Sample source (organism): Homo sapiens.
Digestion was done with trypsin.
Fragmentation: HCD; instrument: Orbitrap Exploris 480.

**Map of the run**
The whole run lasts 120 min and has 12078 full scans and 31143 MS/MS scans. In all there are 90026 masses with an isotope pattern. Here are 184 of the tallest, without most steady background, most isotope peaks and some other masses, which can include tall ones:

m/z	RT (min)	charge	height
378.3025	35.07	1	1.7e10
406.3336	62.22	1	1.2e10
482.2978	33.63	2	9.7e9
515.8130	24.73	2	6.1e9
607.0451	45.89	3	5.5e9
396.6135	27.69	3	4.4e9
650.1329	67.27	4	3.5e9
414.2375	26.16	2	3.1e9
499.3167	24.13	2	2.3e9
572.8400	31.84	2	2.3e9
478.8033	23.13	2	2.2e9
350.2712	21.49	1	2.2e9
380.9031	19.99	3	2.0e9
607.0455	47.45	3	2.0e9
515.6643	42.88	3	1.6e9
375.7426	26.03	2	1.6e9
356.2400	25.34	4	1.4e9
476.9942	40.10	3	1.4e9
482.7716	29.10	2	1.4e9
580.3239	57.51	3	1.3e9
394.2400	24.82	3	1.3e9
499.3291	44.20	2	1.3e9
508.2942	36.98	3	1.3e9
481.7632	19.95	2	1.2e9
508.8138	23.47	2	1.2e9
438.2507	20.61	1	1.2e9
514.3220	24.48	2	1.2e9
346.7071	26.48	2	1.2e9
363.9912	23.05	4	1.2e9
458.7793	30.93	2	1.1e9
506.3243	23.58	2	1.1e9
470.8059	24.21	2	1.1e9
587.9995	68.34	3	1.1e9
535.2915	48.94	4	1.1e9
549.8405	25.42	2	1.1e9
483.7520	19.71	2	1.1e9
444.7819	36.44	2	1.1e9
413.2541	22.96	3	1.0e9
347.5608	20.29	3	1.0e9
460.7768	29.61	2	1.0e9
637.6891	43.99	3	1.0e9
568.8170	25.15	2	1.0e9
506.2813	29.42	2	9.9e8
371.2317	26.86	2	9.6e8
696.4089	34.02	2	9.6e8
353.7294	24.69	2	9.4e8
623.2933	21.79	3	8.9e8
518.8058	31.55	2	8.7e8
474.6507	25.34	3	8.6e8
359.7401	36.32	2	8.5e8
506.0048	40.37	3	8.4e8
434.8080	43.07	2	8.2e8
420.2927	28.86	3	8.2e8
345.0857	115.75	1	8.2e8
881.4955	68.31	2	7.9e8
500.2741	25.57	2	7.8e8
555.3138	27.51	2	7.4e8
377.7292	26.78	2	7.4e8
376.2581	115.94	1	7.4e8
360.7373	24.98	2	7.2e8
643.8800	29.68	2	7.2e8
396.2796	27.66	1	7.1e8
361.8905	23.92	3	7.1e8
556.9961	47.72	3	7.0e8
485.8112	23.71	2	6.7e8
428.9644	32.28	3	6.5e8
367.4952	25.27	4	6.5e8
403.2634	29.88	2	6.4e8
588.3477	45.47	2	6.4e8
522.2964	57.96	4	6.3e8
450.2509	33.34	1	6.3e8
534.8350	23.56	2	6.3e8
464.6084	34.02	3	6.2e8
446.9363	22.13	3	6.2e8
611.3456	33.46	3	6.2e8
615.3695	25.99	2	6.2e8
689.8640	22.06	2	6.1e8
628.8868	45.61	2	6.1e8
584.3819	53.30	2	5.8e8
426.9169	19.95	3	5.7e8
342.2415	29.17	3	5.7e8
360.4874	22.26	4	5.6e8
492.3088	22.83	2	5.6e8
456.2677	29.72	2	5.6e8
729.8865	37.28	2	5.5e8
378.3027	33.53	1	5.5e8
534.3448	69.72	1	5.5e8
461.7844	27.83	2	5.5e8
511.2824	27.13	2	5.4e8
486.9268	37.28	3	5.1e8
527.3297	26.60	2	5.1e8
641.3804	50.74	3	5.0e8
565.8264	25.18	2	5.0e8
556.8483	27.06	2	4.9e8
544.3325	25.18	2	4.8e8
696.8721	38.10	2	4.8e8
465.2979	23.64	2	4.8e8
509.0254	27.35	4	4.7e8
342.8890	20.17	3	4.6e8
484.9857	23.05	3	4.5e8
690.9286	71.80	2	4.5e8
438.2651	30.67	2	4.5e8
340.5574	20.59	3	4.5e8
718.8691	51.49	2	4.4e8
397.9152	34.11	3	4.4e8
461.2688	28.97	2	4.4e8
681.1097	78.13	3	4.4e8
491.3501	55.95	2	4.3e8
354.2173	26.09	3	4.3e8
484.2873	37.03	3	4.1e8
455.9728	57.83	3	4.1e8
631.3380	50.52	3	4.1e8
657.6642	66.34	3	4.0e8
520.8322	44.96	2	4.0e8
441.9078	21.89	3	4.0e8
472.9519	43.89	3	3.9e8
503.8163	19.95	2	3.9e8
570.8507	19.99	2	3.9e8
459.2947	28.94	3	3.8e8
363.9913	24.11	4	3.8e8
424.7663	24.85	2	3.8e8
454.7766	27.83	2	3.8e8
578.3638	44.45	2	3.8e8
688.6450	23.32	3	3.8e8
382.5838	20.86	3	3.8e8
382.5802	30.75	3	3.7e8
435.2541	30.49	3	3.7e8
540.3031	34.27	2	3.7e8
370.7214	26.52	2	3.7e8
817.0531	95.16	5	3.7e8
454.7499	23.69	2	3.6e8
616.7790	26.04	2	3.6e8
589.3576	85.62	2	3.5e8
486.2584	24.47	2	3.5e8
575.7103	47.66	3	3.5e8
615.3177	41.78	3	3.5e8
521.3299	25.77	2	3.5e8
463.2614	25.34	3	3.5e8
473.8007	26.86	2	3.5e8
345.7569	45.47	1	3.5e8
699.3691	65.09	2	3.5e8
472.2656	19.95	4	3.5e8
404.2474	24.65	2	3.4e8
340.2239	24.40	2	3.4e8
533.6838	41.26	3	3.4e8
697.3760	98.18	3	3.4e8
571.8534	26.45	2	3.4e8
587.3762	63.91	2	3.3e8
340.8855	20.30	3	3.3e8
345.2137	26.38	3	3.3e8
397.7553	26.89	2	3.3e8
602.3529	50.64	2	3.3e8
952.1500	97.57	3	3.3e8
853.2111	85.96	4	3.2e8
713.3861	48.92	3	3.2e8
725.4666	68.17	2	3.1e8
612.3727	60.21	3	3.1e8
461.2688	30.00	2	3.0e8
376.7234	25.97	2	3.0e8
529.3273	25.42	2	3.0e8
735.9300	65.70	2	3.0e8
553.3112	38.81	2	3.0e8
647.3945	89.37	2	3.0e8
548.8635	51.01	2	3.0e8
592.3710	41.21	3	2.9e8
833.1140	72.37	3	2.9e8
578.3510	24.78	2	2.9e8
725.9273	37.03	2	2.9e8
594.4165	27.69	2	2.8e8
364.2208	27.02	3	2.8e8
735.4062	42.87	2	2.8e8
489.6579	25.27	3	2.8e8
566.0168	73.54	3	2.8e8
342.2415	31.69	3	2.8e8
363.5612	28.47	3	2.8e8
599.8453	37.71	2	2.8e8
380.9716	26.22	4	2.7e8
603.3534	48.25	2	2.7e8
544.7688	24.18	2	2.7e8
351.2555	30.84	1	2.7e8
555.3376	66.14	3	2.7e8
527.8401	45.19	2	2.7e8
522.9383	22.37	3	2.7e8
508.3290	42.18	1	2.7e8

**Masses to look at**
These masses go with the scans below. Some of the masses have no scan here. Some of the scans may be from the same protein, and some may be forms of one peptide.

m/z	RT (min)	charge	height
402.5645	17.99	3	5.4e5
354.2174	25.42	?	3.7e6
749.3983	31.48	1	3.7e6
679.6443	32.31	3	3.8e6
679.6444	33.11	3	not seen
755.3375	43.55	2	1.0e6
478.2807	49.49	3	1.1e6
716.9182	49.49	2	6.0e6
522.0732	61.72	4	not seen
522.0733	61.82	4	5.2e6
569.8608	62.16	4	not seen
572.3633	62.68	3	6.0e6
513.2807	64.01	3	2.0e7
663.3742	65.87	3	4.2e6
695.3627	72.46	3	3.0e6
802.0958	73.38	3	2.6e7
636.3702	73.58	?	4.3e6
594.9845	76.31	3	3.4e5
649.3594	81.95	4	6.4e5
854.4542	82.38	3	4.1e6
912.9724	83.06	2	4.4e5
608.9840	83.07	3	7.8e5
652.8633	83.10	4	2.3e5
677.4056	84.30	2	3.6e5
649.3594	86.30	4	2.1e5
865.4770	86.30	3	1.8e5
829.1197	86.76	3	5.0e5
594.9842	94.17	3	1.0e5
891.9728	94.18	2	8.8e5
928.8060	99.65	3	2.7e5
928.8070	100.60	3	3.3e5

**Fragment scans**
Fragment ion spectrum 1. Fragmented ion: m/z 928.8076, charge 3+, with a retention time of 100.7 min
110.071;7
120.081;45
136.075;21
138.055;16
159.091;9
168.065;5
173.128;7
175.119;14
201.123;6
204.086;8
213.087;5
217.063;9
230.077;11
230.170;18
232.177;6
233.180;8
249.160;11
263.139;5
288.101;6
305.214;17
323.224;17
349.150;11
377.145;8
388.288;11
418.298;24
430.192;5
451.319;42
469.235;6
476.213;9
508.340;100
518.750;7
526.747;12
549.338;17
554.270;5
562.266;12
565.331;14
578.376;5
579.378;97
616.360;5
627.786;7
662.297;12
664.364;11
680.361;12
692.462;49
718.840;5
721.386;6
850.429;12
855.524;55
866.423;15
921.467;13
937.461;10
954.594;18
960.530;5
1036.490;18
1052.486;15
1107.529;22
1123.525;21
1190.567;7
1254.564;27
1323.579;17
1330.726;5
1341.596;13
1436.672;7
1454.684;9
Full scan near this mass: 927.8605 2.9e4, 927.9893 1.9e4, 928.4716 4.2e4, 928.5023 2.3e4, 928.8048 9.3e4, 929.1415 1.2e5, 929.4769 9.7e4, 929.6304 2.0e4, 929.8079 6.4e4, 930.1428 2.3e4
Rank 1: (+304.21)-IM(+15.99)N(+0.98)GEADAMSLDGGFVYIAGK(+304.21) (weak, 60%); else (+304.21)-IMN(+0.98)GEADAM(+15.99)SLDGGFVYIAGK(+304.21) (very weak, 35%)
The peaks do not settle the modification site.
Source protein: Serotransferrin (TF, P02787)
What each peak is (best match): y1 +K(+304.21) (451.32); y2 +G (508.34); y3 +A (579.38); y4 +I (692.46); y5 +Y (855.52); y6 +V (954.59); y10 (1330.73); b1 +(+304.21)-I (418.30); b2 +M(+15.99) (565.33); b3 +N(+0.98) (680.36); b5 +GE (866.42); b6 +A (937.46); b7 +D (1052.49); b8 +A (1123.53); b9 +M (1254.56); b10 +S (1341.60); b11 +L (1454.68); b3-CH4SO (616.36); b9-CH4SO (1190.57); b10-H2O (1323.58); b11-H2O (1436.67); internal SL-CO (173.13); internal SL (201.12); internal DGG (230.08); internal VY (263.14); internal DGGF (377.15); imm(F) (120.08); imm(Y) (136.08); cleaved tag (305.21)

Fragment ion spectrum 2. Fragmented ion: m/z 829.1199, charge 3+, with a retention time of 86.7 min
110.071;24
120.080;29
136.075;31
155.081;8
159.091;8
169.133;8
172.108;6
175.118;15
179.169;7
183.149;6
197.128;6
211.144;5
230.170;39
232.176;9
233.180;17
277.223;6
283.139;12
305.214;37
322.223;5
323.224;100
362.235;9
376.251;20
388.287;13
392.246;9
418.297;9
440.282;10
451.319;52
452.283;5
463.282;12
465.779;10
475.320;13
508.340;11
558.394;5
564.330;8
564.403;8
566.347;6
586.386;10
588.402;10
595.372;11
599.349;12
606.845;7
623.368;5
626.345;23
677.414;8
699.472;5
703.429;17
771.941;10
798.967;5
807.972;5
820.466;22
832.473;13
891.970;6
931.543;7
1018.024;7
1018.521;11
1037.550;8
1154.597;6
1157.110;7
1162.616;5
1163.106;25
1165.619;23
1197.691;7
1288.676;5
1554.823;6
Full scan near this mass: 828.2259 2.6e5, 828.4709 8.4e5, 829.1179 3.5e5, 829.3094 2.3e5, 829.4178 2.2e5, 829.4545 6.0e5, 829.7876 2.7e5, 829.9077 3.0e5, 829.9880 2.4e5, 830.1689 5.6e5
Rank 1: (+304.21)-GLIDEVNQDFTNRIN(+0.98)K(+304.21) (very strong, 98%)
Source protein: Fibrinogen alpha chain (FGA, P02671)
What each peak is: y1 +K(+304.21) (451.32); y2 +N(+0.98) (566.35); y7 (1197.69); y7^2+ (599.35); y10 +NQD (1554.82); y12^2+ +EV (891.97); b1 +(+304.21)-G (362.24); b2 +L (475.32); b3 +I (588.40); b4 +D (703.43); b5 +E (832.47); b6 +V (931.54); b9 +NQD (1288.68); b15^2+ (1018.02); imm(F) (120.08); cleaved tag (305.21); b15^2+ 13C (1018.52)

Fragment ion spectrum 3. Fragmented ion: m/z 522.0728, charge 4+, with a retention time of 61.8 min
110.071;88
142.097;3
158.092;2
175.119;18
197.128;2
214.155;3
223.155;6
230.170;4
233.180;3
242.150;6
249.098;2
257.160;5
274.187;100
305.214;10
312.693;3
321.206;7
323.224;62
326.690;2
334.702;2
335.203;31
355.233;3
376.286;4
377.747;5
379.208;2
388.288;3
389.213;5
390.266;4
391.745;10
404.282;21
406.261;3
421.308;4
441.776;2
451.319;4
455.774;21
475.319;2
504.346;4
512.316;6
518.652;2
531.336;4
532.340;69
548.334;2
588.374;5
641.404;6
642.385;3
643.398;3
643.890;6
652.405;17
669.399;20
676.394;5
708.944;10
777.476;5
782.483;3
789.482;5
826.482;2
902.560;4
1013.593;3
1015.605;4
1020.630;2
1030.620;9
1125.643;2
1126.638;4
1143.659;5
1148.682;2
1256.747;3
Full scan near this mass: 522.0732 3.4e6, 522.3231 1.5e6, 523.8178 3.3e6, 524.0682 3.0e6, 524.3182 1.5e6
Rank 1: (+304.21)-VQHIQLLQK(+304.21)N(+0.98)VR (very strong, 99%)
Source protein: Fibrinogen alpha chain (FGA, P02671)
What each peak is: y1 +R (175.12); y2 +V (274.19); y3 +N(+0.98) (389.21); y7^2+ (588.37); y8^2+ +Q (652.41); y9^2+ +I (708.94); y10^2+ +H (777.48); y10^3+ (518.65); b1 +(+304.21)-V (404.28); b2 +Q (532.34); b3 +H (669.40); b3^2+ (335.20); b4 +I (782.48); b4^2+ (391.75); b5^2+ +Q (455.77); b6^2+ +L (512.32); y1-NH3 (158.09); y2-NH3 (257.16); y8-NH3^2+ (643.89); b3-NH3^2+ (326.69); a1 (376.29); a2 (504.35); a3 (641.40); internal IQ-CO (214.16); internal IQ (242.15); internal IQL (355.23); internal QHI (379.21); internal K(+304.21)N(+0.98) (548.33); internal QK(+304.21)N(+0.98) (676.39); internal LQK(+304.21)N(+0.98) (789.48); imm(H) (110.07); cleaved tag (305.21)

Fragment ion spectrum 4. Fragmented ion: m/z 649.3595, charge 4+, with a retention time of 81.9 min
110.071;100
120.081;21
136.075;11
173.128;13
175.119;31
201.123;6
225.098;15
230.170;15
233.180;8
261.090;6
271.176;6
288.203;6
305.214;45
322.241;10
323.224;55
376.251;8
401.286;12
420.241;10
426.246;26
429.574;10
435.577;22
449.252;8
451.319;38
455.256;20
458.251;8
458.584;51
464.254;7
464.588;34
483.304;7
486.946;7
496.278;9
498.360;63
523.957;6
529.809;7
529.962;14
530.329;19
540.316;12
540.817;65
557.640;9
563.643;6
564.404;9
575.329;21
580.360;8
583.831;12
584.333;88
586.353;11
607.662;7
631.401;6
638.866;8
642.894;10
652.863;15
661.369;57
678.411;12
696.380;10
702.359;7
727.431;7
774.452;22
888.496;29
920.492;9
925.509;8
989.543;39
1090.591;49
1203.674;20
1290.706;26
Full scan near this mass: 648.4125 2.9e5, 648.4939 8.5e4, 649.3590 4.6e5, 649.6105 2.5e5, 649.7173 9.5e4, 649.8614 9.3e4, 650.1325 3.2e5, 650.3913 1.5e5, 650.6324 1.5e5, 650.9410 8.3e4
Rank 1: (+304.21)-NNK(+304.21)DSHSLTTNIMEILR (very strong, 99%)
Source protein: Fibrinogen alpha chain (FGA, P02671)
What each peak is: y1 +R (175.12); y2 +L (288.20); y3 +I (401.29); y4 +E (530.33); y5 +M (661.37); y6 +I (774.45); y7 +N (888.50); y8 +T (989.54); y9 +T (1090.59); y10 +L (1203.67); y11 +S (1290.71); b3^2+ +(+304.21)-NNK(+304.21) (483.30); b4^2+ +D (540.82); b5^2+ +S (584.33); b6^2+ +H (652.86); b6^3+ (435.58); b7^2+ +S (696.38); b7^3+ (464.59); b11^3+ (607.66); y2-NH3 (271.18); b5-H2O^2+ (575.33); internal SL-CO (173.13); internal SL (201.12); internal SH (225.10); internal ME (261.09); imm(H) (110.07); cleaved tag (305.21)

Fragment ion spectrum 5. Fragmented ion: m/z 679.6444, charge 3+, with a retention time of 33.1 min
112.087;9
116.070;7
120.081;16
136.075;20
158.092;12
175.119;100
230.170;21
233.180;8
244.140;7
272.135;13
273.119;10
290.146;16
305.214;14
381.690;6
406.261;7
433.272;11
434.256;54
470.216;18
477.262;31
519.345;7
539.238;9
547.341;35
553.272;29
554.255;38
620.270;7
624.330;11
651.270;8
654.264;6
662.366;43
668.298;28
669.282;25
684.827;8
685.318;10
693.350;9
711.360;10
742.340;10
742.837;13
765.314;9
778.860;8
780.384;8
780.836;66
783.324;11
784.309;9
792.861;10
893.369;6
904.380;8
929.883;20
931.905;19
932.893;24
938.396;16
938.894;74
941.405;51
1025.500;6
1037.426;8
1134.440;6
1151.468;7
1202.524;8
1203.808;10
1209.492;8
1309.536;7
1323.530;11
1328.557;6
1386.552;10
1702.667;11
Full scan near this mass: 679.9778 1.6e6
Rank 1: (+304.21)-GDFSSANN(+0.98)RDNTYN(+0.98)R (strong, 90%); else (+304.21)-GDFSSANNRDN(+0.98)TYN(+0.98)R (very weak, 5%)
The peaks do not settle the modification site.
Source protein: Fibrinogen alpha chain (FGA, P02671)
What each peak is (best match): y1 +R (175.12); y2 +N(+0.98) (290.15); y4 +TY (554.26); y5 +N (668.30); y6 +D (783.32); y7^2+ +R (470.22); y10^2+ +ANN(+0.98) (620.27); y13^2+ +FSS (780.84); b2 +(+304.21)-GD (477.26); b3 +F (624.33); b4 +S (711.36); b10^2+ (685.32); b11^2+ +N (742.34); b12^2+ +T (792.86); b14^2+ +YN(+0.98) (931.91); y1-NH3 (158.09); y2-H2O (272.14); y2-NH3 (273.12); y5-NH3 (651.27); y6-H2O (765.31); y8-NH3 (1037.43); y9-NH3 (1151.47); y11-NH3 (1309.54); b4-H2O (693.35); b5-H2O (780.38); imm(R-NH3) (112.09); imm(F) (120.08); imm(Y) (136.08); cleaved tag (305.21); b11^2+ 13C (742.84)

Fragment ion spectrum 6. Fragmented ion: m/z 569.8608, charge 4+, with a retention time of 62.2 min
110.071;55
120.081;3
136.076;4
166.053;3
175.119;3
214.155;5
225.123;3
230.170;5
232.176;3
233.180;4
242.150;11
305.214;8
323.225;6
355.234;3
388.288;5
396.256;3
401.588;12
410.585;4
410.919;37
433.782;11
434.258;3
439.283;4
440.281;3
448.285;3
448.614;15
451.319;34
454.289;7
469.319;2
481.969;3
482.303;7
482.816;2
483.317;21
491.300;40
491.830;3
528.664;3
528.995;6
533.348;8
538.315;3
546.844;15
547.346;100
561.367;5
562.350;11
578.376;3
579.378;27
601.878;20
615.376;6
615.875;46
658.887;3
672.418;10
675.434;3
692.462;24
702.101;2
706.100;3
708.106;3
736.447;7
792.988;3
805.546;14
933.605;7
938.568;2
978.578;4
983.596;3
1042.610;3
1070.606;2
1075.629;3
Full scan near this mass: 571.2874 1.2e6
Rank 1: (+304.21)-EK(+304.21)VQHIQLLQK(+304.21) (very strong, 99%)
Source protein: Fibrinogen alpha chain (FGA, P02671)
What each peak is: y1 +K(+304.21) (451.32); y2 +Q (579.38); y3 +L (692.46); y4 +L (805.55); y5 +Q (933.61); b1 +(+304.21)-E (434.26); b2^2+ +K(+304.21) (433.78); b3^2+ +V (483.32); b4^2+ +Q (547.35); b5^2+ +H (615.88); b5^3+ (410.92); b6^2+ +I (672.42); b6^3+ (448.61); b7^2+ +Q (736.45); b7^3+ (491.30); b8^2+ +L (792.99); b8^3+ (529.00); y2-H2O (561.37); y2-NH3 (562.35); y3-NH3 (675.43); internal IQ-CO (214.16); internal IQ (242.15); internal IQL (355.23); imm(H) (110.07); cleaved tag (305.21)

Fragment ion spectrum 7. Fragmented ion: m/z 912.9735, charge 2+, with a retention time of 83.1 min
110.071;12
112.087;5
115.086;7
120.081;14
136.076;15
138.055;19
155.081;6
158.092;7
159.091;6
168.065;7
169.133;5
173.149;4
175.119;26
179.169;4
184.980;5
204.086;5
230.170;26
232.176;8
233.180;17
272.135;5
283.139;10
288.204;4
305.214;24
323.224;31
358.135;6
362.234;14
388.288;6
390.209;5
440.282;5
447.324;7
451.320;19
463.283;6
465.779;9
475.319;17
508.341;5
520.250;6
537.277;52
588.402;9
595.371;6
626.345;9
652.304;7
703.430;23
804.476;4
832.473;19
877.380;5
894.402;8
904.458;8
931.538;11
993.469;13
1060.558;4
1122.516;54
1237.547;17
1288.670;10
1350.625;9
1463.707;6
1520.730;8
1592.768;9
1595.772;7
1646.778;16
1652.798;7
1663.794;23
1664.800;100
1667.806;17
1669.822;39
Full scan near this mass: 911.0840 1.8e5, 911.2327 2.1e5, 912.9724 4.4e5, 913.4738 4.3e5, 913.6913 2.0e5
Compared with scan 2, this peptide measures about 660.41 Da lighter. The peaks in common include that scan's b1, b2, b3, b4, b5, b6 and b9. Shifted by that mass: that scan's y7 to 537.28 (y4 here), y10 to 894.40 (y7 here).
Rank 1: (+304.21)-GLIDEVNQDFTNR (very strong, 99%)
Source protein: Fibrinogen alpha chain (FGA, P02671)
What each peak is: y1 +R (175.12); y3 +TN (390.21); y4 +F (537.28); y5 +D (652.30); y7 +NQ (894.40); y8 +V (993.47); y9 +E (1122.52); y10 +D (1237.55); y11 +I (1350.63); y12 +L (1463.71); b1 +(+304.21)-G (362.23); b2 +L (475.32); b3 +I (588.40); b4 +D (703.43); b5 +E (832.47); b6 +V (931.54); b9 +NQD (1288.67); y1-NH3 (158.09); y2-NH3 (272.14); y4-NH3 (520.25); y7-NH3 (877.38); a2 (447.32); a5 (804.48); precursor-NH3^2+ (904.46); internal NQD (358.14); imm(R-NH3) (112.09); imm(F) (120.08); cleaved tag (305.21)

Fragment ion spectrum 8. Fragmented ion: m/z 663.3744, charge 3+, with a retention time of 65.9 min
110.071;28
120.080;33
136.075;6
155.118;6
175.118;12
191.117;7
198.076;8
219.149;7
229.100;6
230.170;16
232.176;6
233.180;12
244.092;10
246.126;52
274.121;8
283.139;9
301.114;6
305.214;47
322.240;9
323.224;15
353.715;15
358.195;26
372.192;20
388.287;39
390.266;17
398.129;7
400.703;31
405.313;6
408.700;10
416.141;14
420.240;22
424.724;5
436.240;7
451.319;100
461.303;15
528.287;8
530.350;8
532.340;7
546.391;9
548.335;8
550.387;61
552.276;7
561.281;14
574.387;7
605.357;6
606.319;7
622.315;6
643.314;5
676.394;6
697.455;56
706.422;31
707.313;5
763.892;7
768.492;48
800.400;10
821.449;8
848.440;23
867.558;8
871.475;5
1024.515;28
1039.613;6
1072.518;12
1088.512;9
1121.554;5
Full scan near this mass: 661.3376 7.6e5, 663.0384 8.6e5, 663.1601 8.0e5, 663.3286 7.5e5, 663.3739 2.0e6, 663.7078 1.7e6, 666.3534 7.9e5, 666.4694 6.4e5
Rank 1: C(+57.02)LK(+304.21)DGAGDVAFVK(+304.21) (very strong, 99%)
Source protein: Serotransferrin (TF, P02787)
What each peak is: y1 +K(+304.21) (451.32); y2 +V (550.39); y3 +F (697.46); y4 +A (768.49); y5 +V (867.56); y7 +GD (1039.61); b2 +C(+57.02)L (274.12); b3 +K(+304.21) (706.42); b3^2+ (353.72); b4 +D (821.45); b8 (1121.55); b8^2+ (561.28); b8-H2O^2+ (552.28); a2 (246.13); internal DGA (244.09); internal DGAG (301.11); internal LK(+304.21) (546.39); internal K(+304.21)D (548.34); internal K(+304.21)DG (605.36); internal K(+304.21)DGA (676.39); imm(F) (120.08); cleaved tag (305.21)

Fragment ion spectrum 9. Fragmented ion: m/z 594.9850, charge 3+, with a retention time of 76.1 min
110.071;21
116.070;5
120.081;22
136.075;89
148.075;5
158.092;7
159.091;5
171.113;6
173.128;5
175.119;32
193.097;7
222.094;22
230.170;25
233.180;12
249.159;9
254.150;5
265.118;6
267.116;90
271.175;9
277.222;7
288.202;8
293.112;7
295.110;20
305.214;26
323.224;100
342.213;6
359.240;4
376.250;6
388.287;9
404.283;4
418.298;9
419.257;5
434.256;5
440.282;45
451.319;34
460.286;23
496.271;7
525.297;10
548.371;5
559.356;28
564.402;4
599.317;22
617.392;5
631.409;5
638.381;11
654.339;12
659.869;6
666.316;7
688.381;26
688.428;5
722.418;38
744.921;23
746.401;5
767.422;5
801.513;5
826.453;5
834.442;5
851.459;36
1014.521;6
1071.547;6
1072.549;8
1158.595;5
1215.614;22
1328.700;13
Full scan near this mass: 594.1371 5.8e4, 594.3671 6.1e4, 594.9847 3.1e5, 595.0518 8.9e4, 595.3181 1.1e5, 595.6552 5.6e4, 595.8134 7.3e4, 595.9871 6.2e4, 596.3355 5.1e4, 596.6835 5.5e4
Rank 1: (+304.21)-MYLGYEYVTAIR (very strong, 99%)
Source protein: Serotransferrin (TF, P02787)
What each peak is: y1 +R (175.12); y2 +I (288.20); y3 +A (359.24); y4 +T (460.29); y5 +V (559.36); y6 +Y (722.42); y7 +E (851.46); y8 +Y (1014.52); y9 +G (1071.55); b2 +(+304.21)-MY (599.32); y1-NH3 (158.09); y2-NH3 (271.18); y3-NH3 (342.21); y7-NH3 (834.44); imm(Y) (136.08); cleaved tag (305.21); y9 13C (1072.55)

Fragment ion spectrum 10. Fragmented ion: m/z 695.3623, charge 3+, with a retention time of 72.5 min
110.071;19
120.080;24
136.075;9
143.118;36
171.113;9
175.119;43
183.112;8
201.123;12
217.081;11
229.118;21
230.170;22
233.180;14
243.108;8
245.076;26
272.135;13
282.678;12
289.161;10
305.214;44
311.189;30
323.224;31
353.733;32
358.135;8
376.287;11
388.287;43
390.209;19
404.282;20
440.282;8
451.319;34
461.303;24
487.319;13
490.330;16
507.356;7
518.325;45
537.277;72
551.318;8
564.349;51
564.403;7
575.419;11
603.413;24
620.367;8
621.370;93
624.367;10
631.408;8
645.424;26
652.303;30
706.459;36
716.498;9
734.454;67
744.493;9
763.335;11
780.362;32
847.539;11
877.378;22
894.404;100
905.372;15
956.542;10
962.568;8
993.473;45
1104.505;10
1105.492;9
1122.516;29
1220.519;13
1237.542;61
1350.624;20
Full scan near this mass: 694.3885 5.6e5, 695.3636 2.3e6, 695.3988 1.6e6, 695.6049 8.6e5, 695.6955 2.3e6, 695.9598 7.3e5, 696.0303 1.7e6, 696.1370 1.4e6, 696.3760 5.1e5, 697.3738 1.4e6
Compared with scan 7, the neutral mass is about 259.13 Da heavier. The peaks in common include that scan's y3, y4, y5, y7, y8, y9, y10 and y11. Moved by the same mass: scan 7's b1 to 621.37 (b3 here), b2 to 734.45 (b4 here), b3 to 847.54 (b5 here), b4 to 962.57 (b6 here).
Rank 1: MK(+304.21)GLIDEVNQDFTNR (very strong, 99%)
Source protein: Fibrinogen alpha chain (FGA, P02671)
What each peak is: y1 +R (175.12); y2 +N (289.16); y3 +T (390.21); y4 +F (537.28); y5 +D (652.30); y6 +Q (780.36); y7 +N (894.40); y8 +V (993.47); y9 +E (1122.52); y10 +D (1237.54); y11 +I (1350.62); b2 +MK(+304.21) (564.35); b2^2+ (282.68); b3 +G (621.37); b3^2+ (311.19); b4 +L (734.45); b5 +I (847.54); b6 +D (962.57); y2-NH3 (272.14); y6-NH3 (763.34); y7-NH3 (877.38); y9-H2O (1104.51); y9-NH3 (1105.49); y10-NH3 (1220.52); a4 (706.46); internal GL-CO (143.12); internal GL (171.11); internal ID-CO (201.12); internal DE-CO (217.08); internal ID (229.12); internal NQ (243.11); internal DE (245.08); internal NQD (358.14); internal K(+304.21)G (490.33); internal K(+304.21)GL (603.41); internal K(+304.21)GLI (716.50); imm(F) (120.08); cleaved tag (305.21)

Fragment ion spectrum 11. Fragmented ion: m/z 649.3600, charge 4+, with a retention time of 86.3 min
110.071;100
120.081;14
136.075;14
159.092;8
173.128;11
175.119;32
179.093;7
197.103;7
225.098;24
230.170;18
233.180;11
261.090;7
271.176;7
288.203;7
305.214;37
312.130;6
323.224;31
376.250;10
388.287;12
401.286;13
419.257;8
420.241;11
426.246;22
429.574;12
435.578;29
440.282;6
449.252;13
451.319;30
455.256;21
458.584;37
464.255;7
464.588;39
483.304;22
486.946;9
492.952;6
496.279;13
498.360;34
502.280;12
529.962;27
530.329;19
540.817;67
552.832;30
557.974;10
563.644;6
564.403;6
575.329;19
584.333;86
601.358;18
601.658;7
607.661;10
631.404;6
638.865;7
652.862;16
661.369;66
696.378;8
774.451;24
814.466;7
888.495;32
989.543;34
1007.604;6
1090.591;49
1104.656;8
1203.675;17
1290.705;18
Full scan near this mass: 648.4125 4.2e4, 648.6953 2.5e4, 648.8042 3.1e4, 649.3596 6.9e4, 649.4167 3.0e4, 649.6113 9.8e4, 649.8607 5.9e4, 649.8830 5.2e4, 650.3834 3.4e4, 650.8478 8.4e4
The same precursor as scan 4, but 4 min later. Recurring here: scan 4's y4, y5, y6, y7, y8, y9, y10 and y11.
Rank 1: (+304.21)-NNK(+304.21)DSHSLTTNIMEILR (very strong, 99%)
Source protein: Fibrinogen alpha chain (FGA, P02671)
What each peak is: y1 +R (175.12); y2 +L (288.20); y3 +I (401.29); y4 +E (530.33); y5 +M (661.37); y6 +I (774.45); y7 +N (888.50); y8 +T (989.54); y9 +T (1090.59); y10 +L (1203.68); y11 +S (1290.71); b1 +(+304.21)-N (419.26); b3^2+ +NK(+304.21) (483.30); b4^2+ +D (540.82); b5^2+ +S (584.33); b6^2+ +H (652.86); b6^3+ (435.58); b7^2+ +S (696.38); b7^3+ (464.59); b8^3+ +L (502.28); b11^3+ +TTN (607.66); y2-NH3 (271.18); b5-H2O^2+ (575.33); internal SH-CO (197.10); internal SH (225.10); internal ME (261.09); internal SHS (312.13); imm(H) (110.07); cleaved tag (305.21)

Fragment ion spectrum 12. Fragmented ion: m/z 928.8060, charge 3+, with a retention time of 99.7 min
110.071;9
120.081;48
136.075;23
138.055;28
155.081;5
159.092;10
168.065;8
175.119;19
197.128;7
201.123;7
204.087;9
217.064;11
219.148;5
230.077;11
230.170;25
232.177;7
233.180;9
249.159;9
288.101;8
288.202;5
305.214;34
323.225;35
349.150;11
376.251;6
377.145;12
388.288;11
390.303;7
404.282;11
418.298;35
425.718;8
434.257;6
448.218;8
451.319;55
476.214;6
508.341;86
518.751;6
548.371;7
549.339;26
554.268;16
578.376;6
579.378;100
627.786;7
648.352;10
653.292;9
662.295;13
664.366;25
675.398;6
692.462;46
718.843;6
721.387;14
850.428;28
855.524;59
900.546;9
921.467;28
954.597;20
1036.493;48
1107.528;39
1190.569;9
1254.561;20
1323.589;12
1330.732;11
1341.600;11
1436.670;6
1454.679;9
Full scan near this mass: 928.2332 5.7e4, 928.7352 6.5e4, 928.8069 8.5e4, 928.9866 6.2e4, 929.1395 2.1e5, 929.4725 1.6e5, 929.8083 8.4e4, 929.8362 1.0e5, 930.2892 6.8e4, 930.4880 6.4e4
Rank 1: (+304.21)-IMN(+0.98)GEADAM(+15.99)SLDGGFVYIAGK(+304.21) (very strong, 99%)
Source protein: Serotransferrin (TF, P02787)
What each peak is: y1 +K(+304.21) (451.32); y2 +G (508.34); y3 +A (579.38); y4 +I (692.46); y5 +Y (855.52); y6 +V (954.60); y10 (1330.73); b1 +(+304.21)-I (418.30); b2 +M (549.34); b3 +N(+0.98) (664.37); b4 +G (721.39); b5 +E (850.43); b6 +A (921.47); b7 +D (1036.49); b8 +A (1107.53); b9 +M(+15.99) (1254.56); b10 +S (1341.60); b11 +L (1454.68); b9-CH4SO (1190.57); b10-H2O (1323.59); b11-H2O (1436.67); a1 (390.30); internal SL (201.12); internal DGG (230.08); internal DGGF (377.15); imm(F) (120.08); imm(Y) (136.08); cleaved tag (305.21)

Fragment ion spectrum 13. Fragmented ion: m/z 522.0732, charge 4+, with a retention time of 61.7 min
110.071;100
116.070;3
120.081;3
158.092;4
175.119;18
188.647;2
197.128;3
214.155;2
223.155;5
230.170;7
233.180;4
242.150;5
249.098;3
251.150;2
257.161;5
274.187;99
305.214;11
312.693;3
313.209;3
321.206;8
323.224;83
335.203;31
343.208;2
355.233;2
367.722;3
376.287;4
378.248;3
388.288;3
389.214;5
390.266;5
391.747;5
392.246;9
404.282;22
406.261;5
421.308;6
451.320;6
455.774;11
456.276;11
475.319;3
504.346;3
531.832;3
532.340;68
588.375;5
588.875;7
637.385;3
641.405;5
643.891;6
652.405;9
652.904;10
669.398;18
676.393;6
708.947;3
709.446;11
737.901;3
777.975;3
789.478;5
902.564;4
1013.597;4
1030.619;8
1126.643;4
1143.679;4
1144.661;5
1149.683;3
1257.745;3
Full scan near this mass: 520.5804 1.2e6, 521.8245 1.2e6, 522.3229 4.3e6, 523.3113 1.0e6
Same precursor as scan 3 and at about the same time. The peaks in common include that scan's b4^2+, b5^2+, y1, y2, y3, y7^2+, y8^2+ and y9^2+.
Rank 1: (+304.21)-VQHIQLLQK(+304.21)N(+0.98)VR (very strong, 99%)
Source protein: Fibrinogen alpha chain (FGA, P02671)
What each peak is: y1 +R (175.12); y2 +V (274.19); y3 +N(+0.98) (389.21); y6^2+ +LQK(+304.21) (531.83); y7^2+ +L (588.38); y8^2+ +Q (652.41); y9^2+ +I (708.95); b1 +(+304.21)-V (404.28); b2 +Q (532.34); b3 +H (669.40); b3^2+ (335.20); b4^2+ +I (391.75); b5^2+ +Q (455.77); y1-NH3 (158.09); y2-NH3 (257.16); y8-NH3^2+ (643.89); a1 (376.29); a2 (504.35); a3 (641.41); internal IQ-CO (214.16); internal HI-CO (223.16); internal IQ (242.15); internal HI (251.15); internal IQL (355.23); internal QK(+304.21)N(+0.98) (676.39); internal LQK(+304.21)N(+0.98) (789.48); imm(H) (110.07); cleaved tag (305.21); b5^2+ 13C (456.28); y7^2+ 13C (588.88); y8^2+ 13C (652.90)

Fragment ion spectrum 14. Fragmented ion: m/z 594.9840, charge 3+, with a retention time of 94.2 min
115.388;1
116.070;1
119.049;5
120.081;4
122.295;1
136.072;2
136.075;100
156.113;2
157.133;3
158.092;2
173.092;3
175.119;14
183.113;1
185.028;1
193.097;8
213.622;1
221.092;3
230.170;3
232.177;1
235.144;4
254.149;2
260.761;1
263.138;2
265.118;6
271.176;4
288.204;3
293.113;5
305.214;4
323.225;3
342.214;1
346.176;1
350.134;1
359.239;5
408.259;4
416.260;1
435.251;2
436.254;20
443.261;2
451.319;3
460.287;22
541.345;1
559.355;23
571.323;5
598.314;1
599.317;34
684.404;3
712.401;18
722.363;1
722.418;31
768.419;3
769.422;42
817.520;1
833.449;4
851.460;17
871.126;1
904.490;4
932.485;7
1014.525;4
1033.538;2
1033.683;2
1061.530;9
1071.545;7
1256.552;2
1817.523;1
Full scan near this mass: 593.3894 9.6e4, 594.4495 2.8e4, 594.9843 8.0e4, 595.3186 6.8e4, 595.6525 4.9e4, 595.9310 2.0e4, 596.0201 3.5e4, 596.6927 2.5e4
The same precursor as scan 9, but 18 min later. Recurring here: scan 9's y2, y3, y4, y5, y6, y7, y8 and y9.
Rank 1: (+304.21)-MYLGYEYVTAIR (very strong, 99%)
Source protein: Serotransferrin (TF, P02787)
What each peak is: y1 +R (175.12); y2 +I (288.20); y3 +A (359.24); y4 +T (460.29); y5 +V (559.36); y6 +Y (722.42); y7 +E (851.46); y8 +Y (1014.53); y9 +G (1071.55); b1 +(+304.21)-M (436.25); b2 +Y (599.32); b3 +L (712.40); b4 +G (769.42); b5 +Y (932.49); b6 +E (1061.53); y1-NH3 (158.09); y2-NH3 (271.18); y3-NH3 (342.21); y4-NH3 (443.26); y5-H2O (541.35); y7-H2O (833.45); a1 (408.26); a2 (571.32); a3 (684.40); a5 (904.49); a6 (1033.54); internal TA (173.09); internal GY-CO (193.10); internal GY (221.09); internal YV-CO (235.14); internal YV (263.14); internal YE-CO (265.12); internal YE (293.11); internal GYE (350.13); imm(Y) (136.08); cleaved tag (305.21)

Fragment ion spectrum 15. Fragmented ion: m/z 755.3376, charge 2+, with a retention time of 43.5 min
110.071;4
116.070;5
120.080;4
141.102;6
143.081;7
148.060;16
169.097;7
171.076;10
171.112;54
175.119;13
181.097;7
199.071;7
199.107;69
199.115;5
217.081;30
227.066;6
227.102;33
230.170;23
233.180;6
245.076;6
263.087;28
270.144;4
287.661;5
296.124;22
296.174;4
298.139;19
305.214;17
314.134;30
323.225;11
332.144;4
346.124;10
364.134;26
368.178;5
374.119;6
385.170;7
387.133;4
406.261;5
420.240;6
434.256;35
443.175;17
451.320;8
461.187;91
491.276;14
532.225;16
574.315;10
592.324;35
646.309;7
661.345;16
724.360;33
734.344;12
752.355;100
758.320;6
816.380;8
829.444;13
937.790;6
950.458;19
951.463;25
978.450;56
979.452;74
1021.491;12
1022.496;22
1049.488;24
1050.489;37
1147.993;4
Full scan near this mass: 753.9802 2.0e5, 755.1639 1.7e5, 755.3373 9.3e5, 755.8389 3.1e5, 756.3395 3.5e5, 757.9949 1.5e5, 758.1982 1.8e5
Rank 1: (+304.21)-EGTC(+57.02)PEAPTDE (very strong, 99%)
Source protein: Serotransferrin (TF, P02787)
What each peak is: y1 +E (148.06); y2 +D (263.09); y3 +T (364.13); y4 +P (461.19); y5 +A (532.23); y7 +PE (758.32); b1 +(+304.21)-E (434.26); b2 +G (491.28); b3 +T (592.32); b4 +C(+57.02) (752.36); b6 +PE (978.45); b7 +A (1049.49); y2-H2O (245.08); y3-H2O (346.12); y4-H2O (443.18); b3-H2O (574.32); b4-H2O (734.34); a1 (406.26); a4 (724.36); a6 (950.46); a7 (1021.49); internal AP-CO (141.10); internal AP (169.10); internal PT-CO (171.11); internal PT-H2O (181.10); internal TD-H2O (199.07); internal PT (199.11); internal TD (217.08); internal PE (227.10); internal APT (270.14); internal PTD-H2O (296.12); internal PEA (298.14); internal PTD (314.13); internal APTD (385.17); internal C(+57.02)PE (387.13); cleaved tag (305.21)

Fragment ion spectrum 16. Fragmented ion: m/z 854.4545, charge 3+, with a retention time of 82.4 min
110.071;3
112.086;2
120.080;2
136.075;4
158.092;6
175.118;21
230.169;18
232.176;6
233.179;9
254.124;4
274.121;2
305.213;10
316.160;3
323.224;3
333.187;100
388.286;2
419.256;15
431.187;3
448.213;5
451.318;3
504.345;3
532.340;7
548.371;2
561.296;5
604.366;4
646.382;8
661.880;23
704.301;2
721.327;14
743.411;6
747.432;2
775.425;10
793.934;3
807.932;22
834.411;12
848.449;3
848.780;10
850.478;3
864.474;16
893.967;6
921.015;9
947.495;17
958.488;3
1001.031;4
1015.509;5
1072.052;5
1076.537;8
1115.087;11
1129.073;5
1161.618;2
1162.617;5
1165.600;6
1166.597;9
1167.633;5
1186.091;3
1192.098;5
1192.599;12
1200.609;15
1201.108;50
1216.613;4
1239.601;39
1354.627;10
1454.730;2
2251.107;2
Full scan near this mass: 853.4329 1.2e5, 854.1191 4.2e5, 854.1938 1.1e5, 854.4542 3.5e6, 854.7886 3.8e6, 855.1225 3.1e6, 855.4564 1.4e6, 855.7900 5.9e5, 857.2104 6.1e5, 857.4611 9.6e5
Rank 1: (+304.21)-NLNEK(+304.21)DYELLC(+57.02)LDGTR (very strong, 99%)
Source protein: Serotransferrin (TF, P02787)
What each peak is: y1 +R (175.12); y3 +GT (333.19); y4 +D (448.21); y5 +L (561.30); y6 +C(+57.02) (721.33); y7 +L (834.41); y8 +L (947.50); y9 +E (1076.54); y10 +Y (1239.60); y11 +D (1354.63); y12^2+ +K(+304.21) (893.97); y13^2+ +E (958.49); y14^2+ +N (1015.51); y15^2+ +L (1072.05); b1 +(+304.21)-N (419.26); b2 +L (532.34); b3 +N (646.38); b4 +E (775.43); b5^2+ +K(+304.21) (604.37); b6^2+ +D (661.88); b7^2+ +Y (743.41); b8^2+ +E (807.93); b9^2+ +L (864.47); b10^2+ +L (921.02); b11^2+ +C(+57.02) (1001.03); b13^2+ +LD (1115.09); y1-NH3 (158.09); y3-NH3 (316.16); y4-NH3 (431.19); y6-NH3 (704.30); a2 (504.35); a4 (747.43); precursor-H2O^3+ (848.45); precursor-NH3^3+ (848.78); internal LC(+57.02) (274.12); imm(R-NH3) (112.09); imm(Y) (136.08); cleaved tag (305.21)

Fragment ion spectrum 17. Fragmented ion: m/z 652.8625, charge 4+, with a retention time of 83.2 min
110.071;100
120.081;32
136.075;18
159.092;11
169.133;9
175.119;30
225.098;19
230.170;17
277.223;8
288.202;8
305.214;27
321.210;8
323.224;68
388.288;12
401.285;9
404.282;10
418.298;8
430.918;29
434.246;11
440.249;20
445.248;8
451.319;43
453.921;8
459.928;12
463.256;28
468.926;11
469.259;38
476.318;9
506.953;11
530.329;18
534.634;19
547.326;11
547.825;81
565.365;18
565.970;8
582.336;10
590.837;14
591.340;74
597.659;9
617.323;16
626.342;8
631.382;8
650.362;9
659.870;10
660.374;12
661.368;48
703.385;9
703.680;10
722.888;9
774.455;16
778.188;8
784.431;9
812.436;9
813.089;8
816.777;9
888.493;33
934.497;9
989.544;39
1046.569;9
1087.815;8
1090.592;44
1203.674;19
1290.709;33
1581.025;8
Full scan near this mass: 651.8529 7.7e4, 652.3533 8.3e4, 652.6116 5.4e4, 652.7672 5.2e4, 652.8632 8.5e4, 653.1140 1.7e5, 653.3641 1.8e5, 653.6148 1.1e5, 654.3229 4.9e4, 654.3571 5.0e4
Rank 1: unidentified

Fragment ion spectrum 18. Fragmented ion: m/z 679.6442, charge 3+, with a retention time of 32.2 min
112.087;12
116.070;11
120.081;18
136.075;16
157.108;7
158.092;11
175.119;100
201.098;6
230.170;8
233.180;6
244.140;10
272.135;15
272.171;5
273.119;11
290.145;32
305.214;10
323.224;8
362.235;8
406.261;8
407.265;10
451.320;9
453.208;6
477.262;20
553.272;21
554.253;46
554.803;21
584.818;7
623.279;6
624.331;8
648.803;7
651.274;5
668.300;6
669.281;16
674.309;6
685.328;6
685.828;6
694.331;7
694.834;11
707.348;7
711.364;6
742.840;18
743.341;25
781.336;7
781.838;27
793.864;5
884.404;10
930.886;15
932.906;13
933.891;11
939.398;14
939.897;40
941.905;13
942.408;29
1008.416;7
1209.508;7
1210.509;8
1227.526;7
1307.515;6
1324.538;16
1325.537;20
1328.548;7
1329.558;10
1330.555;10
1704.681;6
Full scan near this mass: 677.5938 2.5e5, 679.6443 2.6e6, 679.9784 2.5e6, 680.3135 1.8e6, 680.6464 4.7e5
Same precursor as scan 5. A modification may sit on another residue here, which would move the fragments between the two sites. The peaks in common include that scan's b2, b3, b4, y1, y2 and y4.
Rank 1: (+304.21)-GDFSSANNRDN(+0.98)TYN(+0.98)R (moderate, 70%); else (+304.21)-GDFSSANN(+0.98)RDNTYN(+0.98)R (very weak, 20%); else (+304.21)-GDFSSAN(+0.98)NRDNTYN(+0.98)R (very weak, 5%)
The peaks do not settle the modification site.
Source protein: Fibrinogen alpha chain (FGA, P02671)
What each peak is (best match): y1 +R (175.12); y2 +N(+0.98) (290.15); y3 +Y (453.21); y4 +T (554.25); y5 +N(+0.98) (669.28); b1 +(+304.21)-G (362.24); b2 +D (477.26); b3 +F (624.33); b4 +S (711.36); y1-H2O (157.11); y1-NH3 (158.09); y2-H2O (272.14); y2-NH3 (273.12); y5-H2O (651.27); imm(R-NH3) (112.09); imm(F) (120.08); imm(Y) (136.08); cleaved tag (305.21)

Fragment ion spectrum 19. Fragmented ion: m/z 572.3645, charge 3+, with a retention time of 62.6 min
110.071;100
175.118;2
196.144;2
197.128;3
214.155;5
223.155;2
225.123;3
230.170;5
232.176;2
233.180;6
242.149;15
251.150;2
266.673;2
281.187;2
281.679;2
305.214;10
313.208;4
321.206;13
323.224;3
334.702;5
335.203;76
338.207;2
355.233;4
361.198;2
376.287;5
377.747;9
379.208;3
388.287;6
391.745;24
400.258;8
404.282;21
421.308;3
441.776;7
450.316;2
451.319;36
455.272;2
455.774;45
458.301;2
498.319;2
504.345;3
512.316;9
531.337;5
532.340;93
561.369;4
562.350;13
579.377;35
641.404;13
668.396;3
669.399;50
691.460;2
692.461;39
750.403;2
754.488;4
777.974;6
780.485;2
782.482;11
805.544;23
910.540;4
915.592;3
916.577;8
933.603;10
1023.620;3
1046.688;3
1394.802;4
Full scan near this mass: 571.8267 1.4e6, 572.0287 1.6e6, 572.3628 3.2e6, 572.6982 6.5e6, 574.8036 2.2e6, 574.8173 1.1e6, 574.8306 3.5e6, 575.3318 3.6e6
Compared with scan 6, the neutral mass is about 561.34 Da lighter. Recurring here: that scan's y1, y2, y3, y4 and y5. Shifted by that mass, divided by the ion's charge: scan 6's b5^2+ to 335.20 (b3^2+ here), b6^2+ to 391.75 (b4^2+ here), b7^2+ to 455.77 (b5^2+ here), b8^2+ to 512.32 (b6^2+ here).
Rank 1: (+304.21)-VQHIQLLQK(+304.21) (very strong, 99%)
Source protein: Fibrinogen alpha chain (FGA, P02671)
What each peak is: y1 +K(+304.21) (451.32); y2 +Q (579.38); y3 +L (692.46); y4 +L (805.54); y5 +Q (933.60); y6 +I (1046.69); b1 +(+304.21)-V (404.28); b2 +Q (532.34); b3 +H (669.40); b3^2+ (335.20); b4 +I (782.48); b4^2+ (391.75); b5 +Q (910.54); b5^2+ (455.77); b6 +L (1023.62); b6^2+ (512.32); y2-H2O (561.37); y2-NH3 (562.35); y2-NH3^2+ (281.68); y5-NH3 (916.58); a1 (376.29); a2 (504.35); a3 (641.40); a4 (754.49); internal IQ-CO (214.16); internal HI-CO (223.16); internal IQ (242.15); internal HI (251.15); internal IQL (355.23); internal QHI (379.21); imm(H) (110.07); cleaved tag (305.21)

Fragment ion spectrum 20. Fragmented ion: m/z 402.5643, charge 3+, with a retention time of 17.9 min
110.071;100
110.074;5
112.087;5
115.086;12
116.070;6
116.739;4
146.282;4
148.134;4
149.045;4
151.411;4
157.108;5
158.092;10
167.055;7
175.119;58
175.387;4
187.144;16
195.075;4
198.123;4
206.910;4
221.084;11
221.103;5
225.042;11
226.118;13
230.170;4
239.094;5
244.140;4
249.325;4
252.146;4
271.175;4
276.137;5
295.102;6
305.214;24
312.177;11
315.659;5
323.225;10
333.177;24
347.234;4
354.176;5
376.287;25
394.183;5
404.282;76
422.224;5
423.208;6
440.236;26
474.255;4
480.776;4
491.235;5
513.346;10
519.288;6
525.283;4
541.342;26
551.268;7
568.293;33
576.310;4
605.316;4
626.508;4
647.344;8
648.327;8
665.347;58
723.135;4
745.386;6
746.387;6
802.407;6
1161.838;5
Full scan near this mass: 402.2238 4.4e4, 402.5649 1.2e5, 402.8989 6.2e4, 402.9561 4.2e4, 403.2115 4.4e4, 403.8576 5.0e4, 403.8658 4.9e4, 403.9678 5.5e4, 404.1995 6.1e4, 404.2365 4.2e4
Rank 1: (+304.21)-VHPQQHR (very strong, 99%)
Source protein: Isoform 4 of E3 ubiquitin-protein ligase NEDD4 (NEDD4, P46934-4)
What each peak is: y1 +R (175.12); y2 +H (312.18); y3 +Q (440.24); y4 +Q (568.29); y5 +P (665.35); y5^2+ (333.18); y6 +H (802.41); b1 +(+304.21)-V (404.28); b2 +H (541.34); b2^2+ (271.18); y1-H2O (157.11); y1-NH3 (158.09); y3-H2O (422.22); y3-NH3 (423.21); y4-NH3 (551.27); y4-NH3^2+ (276.14); a1 (376.29); a2 (513.35); internal PQ-CO (198.12); internal PQ (226.12); internal PQQ (354.18); internal QQH (394.18); internal HPQQ (491.24); imm(H) (110.07); imm(R-NH3) (112.09); cleaved tag (305.21)

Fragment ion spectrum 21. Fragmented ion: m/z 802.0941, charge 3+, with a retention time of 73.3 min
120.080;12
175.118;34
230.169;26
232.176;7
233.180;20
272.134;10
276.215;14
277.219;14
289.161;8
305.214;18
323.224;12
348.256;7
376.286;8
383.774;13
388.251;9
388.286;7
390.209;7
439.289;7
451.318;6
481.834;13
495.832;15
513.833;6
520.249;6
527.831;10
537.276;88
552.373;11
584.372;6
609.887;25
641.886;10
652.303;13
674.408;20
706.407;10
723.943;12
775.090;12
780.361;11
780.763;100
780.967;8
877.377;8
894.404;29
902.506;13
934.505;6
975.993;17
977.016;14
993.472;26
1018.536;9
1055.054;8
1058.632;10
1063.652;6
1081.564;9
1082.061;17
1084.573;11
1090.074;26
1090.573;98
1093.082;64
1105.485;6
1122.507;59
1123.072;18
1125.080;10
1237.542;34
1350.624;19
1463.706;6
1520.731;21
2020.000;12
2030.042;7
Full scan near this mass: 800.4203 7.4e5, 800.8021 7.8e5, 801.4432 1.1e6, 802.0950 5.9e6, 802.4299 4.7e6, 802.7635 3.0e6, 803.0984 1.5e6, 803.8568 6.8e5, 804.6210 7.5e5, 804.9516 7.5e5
Relative to scan 10, the neutral mass is about 320.20 Da heavier. The peaks in common include that scan's y4, y5, y6, y7, y8, y9, y10 and y11.
Rank 1: (+304.21)-M(+15.99)K(+304.21)GLIDEVNQDFTNR (very strong, 99%)
Source protein: Fibrinogen alpha chain (FGA, P02671)
What each peak is: y1 +R (175.12); y2 +N (289.16); y3 +T (390.21); y4 +F (537.28); y5 +D (652.30); y6 +Q (780.36); y7 +N (894.40); y8 +V (993.47); y9 +E (1122.51); y10 +D (1237.54); y11 +I (1350.62); y12 +L (1463.71); y13 +G (1520.73); y14^2+ +K(+304.21) (977.02); b4^2+ (527.83); b5^2+ +I (584.37); b6^2+ +D (641.89); b7^2+ +E (706.41); b11^2+ (934.51); y2-NH3 (272.13); y4-NH3 (520.25); y7-NH3 (877.38); y9-NH3 (1105.49); precursor-CH4SO^3+ (780.76); imm(F) (120.08); cleaved tag (305.21)

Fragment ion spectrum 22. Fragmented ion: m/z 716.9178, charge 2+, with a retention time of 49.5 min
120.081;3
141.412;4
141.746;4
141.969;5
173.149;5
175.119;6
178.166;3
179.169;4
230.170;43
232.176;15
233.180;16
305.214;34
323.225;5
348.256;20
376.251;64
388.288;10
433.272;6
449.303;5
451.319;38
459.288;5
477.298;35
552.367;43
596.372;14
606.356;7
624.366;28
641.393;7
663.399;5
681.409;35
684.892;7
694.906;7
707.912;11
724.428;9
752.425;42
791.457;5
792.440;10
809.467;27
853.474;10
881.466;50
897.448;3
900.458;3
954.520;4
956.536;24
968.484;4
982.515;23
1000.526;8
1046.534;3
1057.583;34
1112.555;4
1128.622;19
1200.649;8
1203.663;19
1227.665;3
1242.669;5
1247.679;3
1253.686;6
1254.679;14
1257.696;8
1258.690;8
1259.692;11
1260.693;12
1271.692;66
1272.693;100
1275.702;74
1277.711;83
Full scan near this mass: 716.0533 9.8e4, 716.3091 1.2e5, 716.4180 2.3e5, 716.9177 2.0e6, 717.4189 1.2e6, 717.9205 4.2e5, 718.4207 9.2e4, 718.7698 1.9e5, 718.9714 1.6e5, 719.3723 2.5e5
Rank 1: (+304.21)-ATFQETK(+304.21) (very strong, 99%)
Source protein: Integrin alpha-X (ITGAX, P20702)
What each peak is: y1 +K(+304.21) (451.32); y2 +T (552.37); y3 +E (681.41); y4 +Q (809.47); y5 +F (956.54); y6 +T (1057.58); b1 +(+304.21)-A (376.25); b2 +T (477.30); b3 +F (624.37); b4 +Q (752.43); b5 +E (881.47); b6 +T (982.52); y3-H2O (663.40); y4-H2O (791.46); y4-NH3 (792.44); b2-H2O (459.29); b3-H2O (606.36); a1 (348.26); a2 (449.30); a3 (596.37); a4 (724.43); a5 (853.47); a6 (954.52); precursor-H2O^2+ (707.91); imm(F) (120.08); cleaved tag (305.21)

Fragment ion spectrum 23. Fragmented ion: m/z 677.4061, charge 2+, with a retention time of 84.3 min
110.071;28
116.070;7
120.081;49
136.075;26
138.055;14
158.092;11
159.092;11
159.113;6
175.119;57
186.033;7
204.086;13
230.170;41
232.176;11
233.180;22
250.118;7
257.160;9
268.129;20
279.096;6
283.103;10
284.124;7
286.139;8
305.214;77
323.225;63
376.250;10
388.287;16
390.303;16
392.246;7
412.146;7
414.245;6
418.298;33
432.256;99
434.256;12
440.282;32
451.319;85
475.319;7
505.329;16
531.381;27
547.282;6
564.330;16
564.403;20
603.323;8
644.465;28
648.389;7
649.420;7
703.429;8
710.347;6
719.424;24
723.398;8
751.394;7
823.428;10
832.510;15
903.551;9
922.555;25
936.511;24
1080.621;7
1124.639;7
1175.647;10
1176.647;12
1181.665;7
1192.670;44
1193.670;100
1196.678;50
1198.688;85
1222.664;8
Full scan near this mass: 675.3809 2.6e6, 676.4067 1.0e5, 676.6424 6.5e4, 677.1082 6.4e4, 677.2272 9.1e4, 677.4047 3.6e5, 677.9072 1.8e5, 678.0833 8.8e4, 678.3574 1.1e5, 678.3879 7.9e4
Rank 1: (+304.21)-ILLYSLDGR (moderate, 75%); else another sequence or form (very weak, 25%)
Source protein: WD repeat-containing protein WRAP73 (WRAP73, Q9P2S5), if the peptide is right
What each peak is: y1 +R (175.12); y5 (547.28); y6 +Y (710.35); y7 +L (823.43); y8 +L (936.51); b1 +(+304.21)-I (418.30); b2 +L (531.38); b3 +L (644.47); y1-NH3 (158.09); a1 (390.30); imm(Y) (136.08); cleaved tag (305.21)

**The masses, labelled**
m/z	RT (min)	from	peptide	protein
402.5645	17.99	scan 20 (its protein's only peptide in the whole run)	(+304.21)-VHPQQHR	NEDD4 (rests on one peptide)
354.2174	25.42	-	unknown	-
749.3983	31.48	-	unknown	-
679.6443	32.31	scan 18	(+304.21)-GDFSSANNRDN(+0.98)TYN(+0.98)R (site uncertain)	FGA
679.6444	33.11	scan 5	(+304.21)-GDFSSANN(+0.98)RDNTYN(+0.98)R (site uncertain)	FGA
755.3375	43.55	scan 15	(+304.21)-EGTC(+57.02)PEAPTDE	TF
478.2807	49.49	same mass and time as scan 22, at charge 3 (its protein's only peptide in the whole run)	(+304.21)-ATFQETK(+304.21)	ITGAX (rests on one peptide)
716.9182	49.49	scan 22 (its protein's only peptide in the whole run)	(+304.21)-ATFQETK(+304.21)	ITGAX (rests on one peptide)
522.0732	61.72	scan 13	(+304.21)-VQHIQLLQK(+304.21)N(+0.98)VR	FGA
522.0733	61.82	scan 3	(+304.21)-VQHIQLLQK(+304.21)N(+0.98)VR	FGA
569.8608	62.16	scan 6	(+304.21)-EK(+304.21)VQHIQLLQK(+304.21)	FGA
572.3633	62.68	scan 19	(+304.21)-VQHIQLLQK(+304.21)	FGA
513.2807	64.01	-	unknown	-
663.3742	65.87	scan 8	C(+57.02)LK(+304.21)DGAGDVAFVK(+304.21)	TF
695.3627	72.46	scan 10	MK(+304.21)GLIDEVNQDFTNR	FGA
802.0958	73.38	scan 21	(+304.21)-M(+15.99)K(+304.21)GLIDEVNQDFTNR	FGA
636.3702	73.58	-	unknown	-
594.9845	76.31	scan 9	(+304.21)-MYLGYEYVTAIR	TF
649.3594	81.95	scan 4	(+304.21)-NNK(+304.21)DSHSLTTNIMEILR	FGA
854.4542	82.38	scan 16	(+304.21)-NLNEK(+304.21)DYELLC(+57.02)LDGTR	TF
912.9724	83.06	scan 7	(+304.21)-GLIDEVNQDFTNR	FGA
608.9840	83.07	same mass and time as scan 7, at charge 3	(+304.21)-GLIDEVNQDFTNR	FGA
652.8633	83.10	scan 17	unknown	-
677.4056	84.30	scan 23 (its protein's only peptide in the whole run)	(+304.21)-ILLYSLDGR (uncertain)	WRAP73, if the peptide is right (rests on one peptide)
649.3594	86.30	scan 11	(+304.21)-NNK(+304.21)DSHSLTTNIMEILR	FGA
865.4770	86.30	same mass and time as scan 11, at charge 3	(+304.21)-NNK(+304.21)DSHSLTTNIMEILR	FGA
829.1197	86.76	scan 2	(+304.21)-GLIDEVNQDFTNRIN(+0.98)K(+304.21)	FGA
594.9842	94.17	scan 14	(+304.21)-MYLGYEYVTAIR	TF
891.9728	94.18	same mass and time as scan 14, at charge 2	(+304.21)-MYLGYEYVTAIR	TF
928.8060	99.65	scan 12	(+304.21)-IMN(+0.98)GEADAM(+15.99)SLDGGFVYIAGK(+304.21)	TF
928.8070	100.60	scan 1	(+304.21)-IM(+15.99)N(+0.98)GEADAMSLDGGFVYIAGK(+304.21) (site uncertain)	TF

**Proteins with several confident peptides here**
- Scans 1, 8, 9, 12, 14, 15 and 16: 5 peptides of Serotransferrin (TF, P02787). These scans cover residues 213-225, 332-343, 347-357, 400-420 and 572-587 of its 698 residues.
- Scans 2, 3, 4, 5, 6, 7, 10, 11, 13, 18, 19 and 21: 8 peptides of Fibrinogen alpha chain (FGA, P02671). These scans cover residues 70-87, 98-129 and 147-160 of its 866 residues.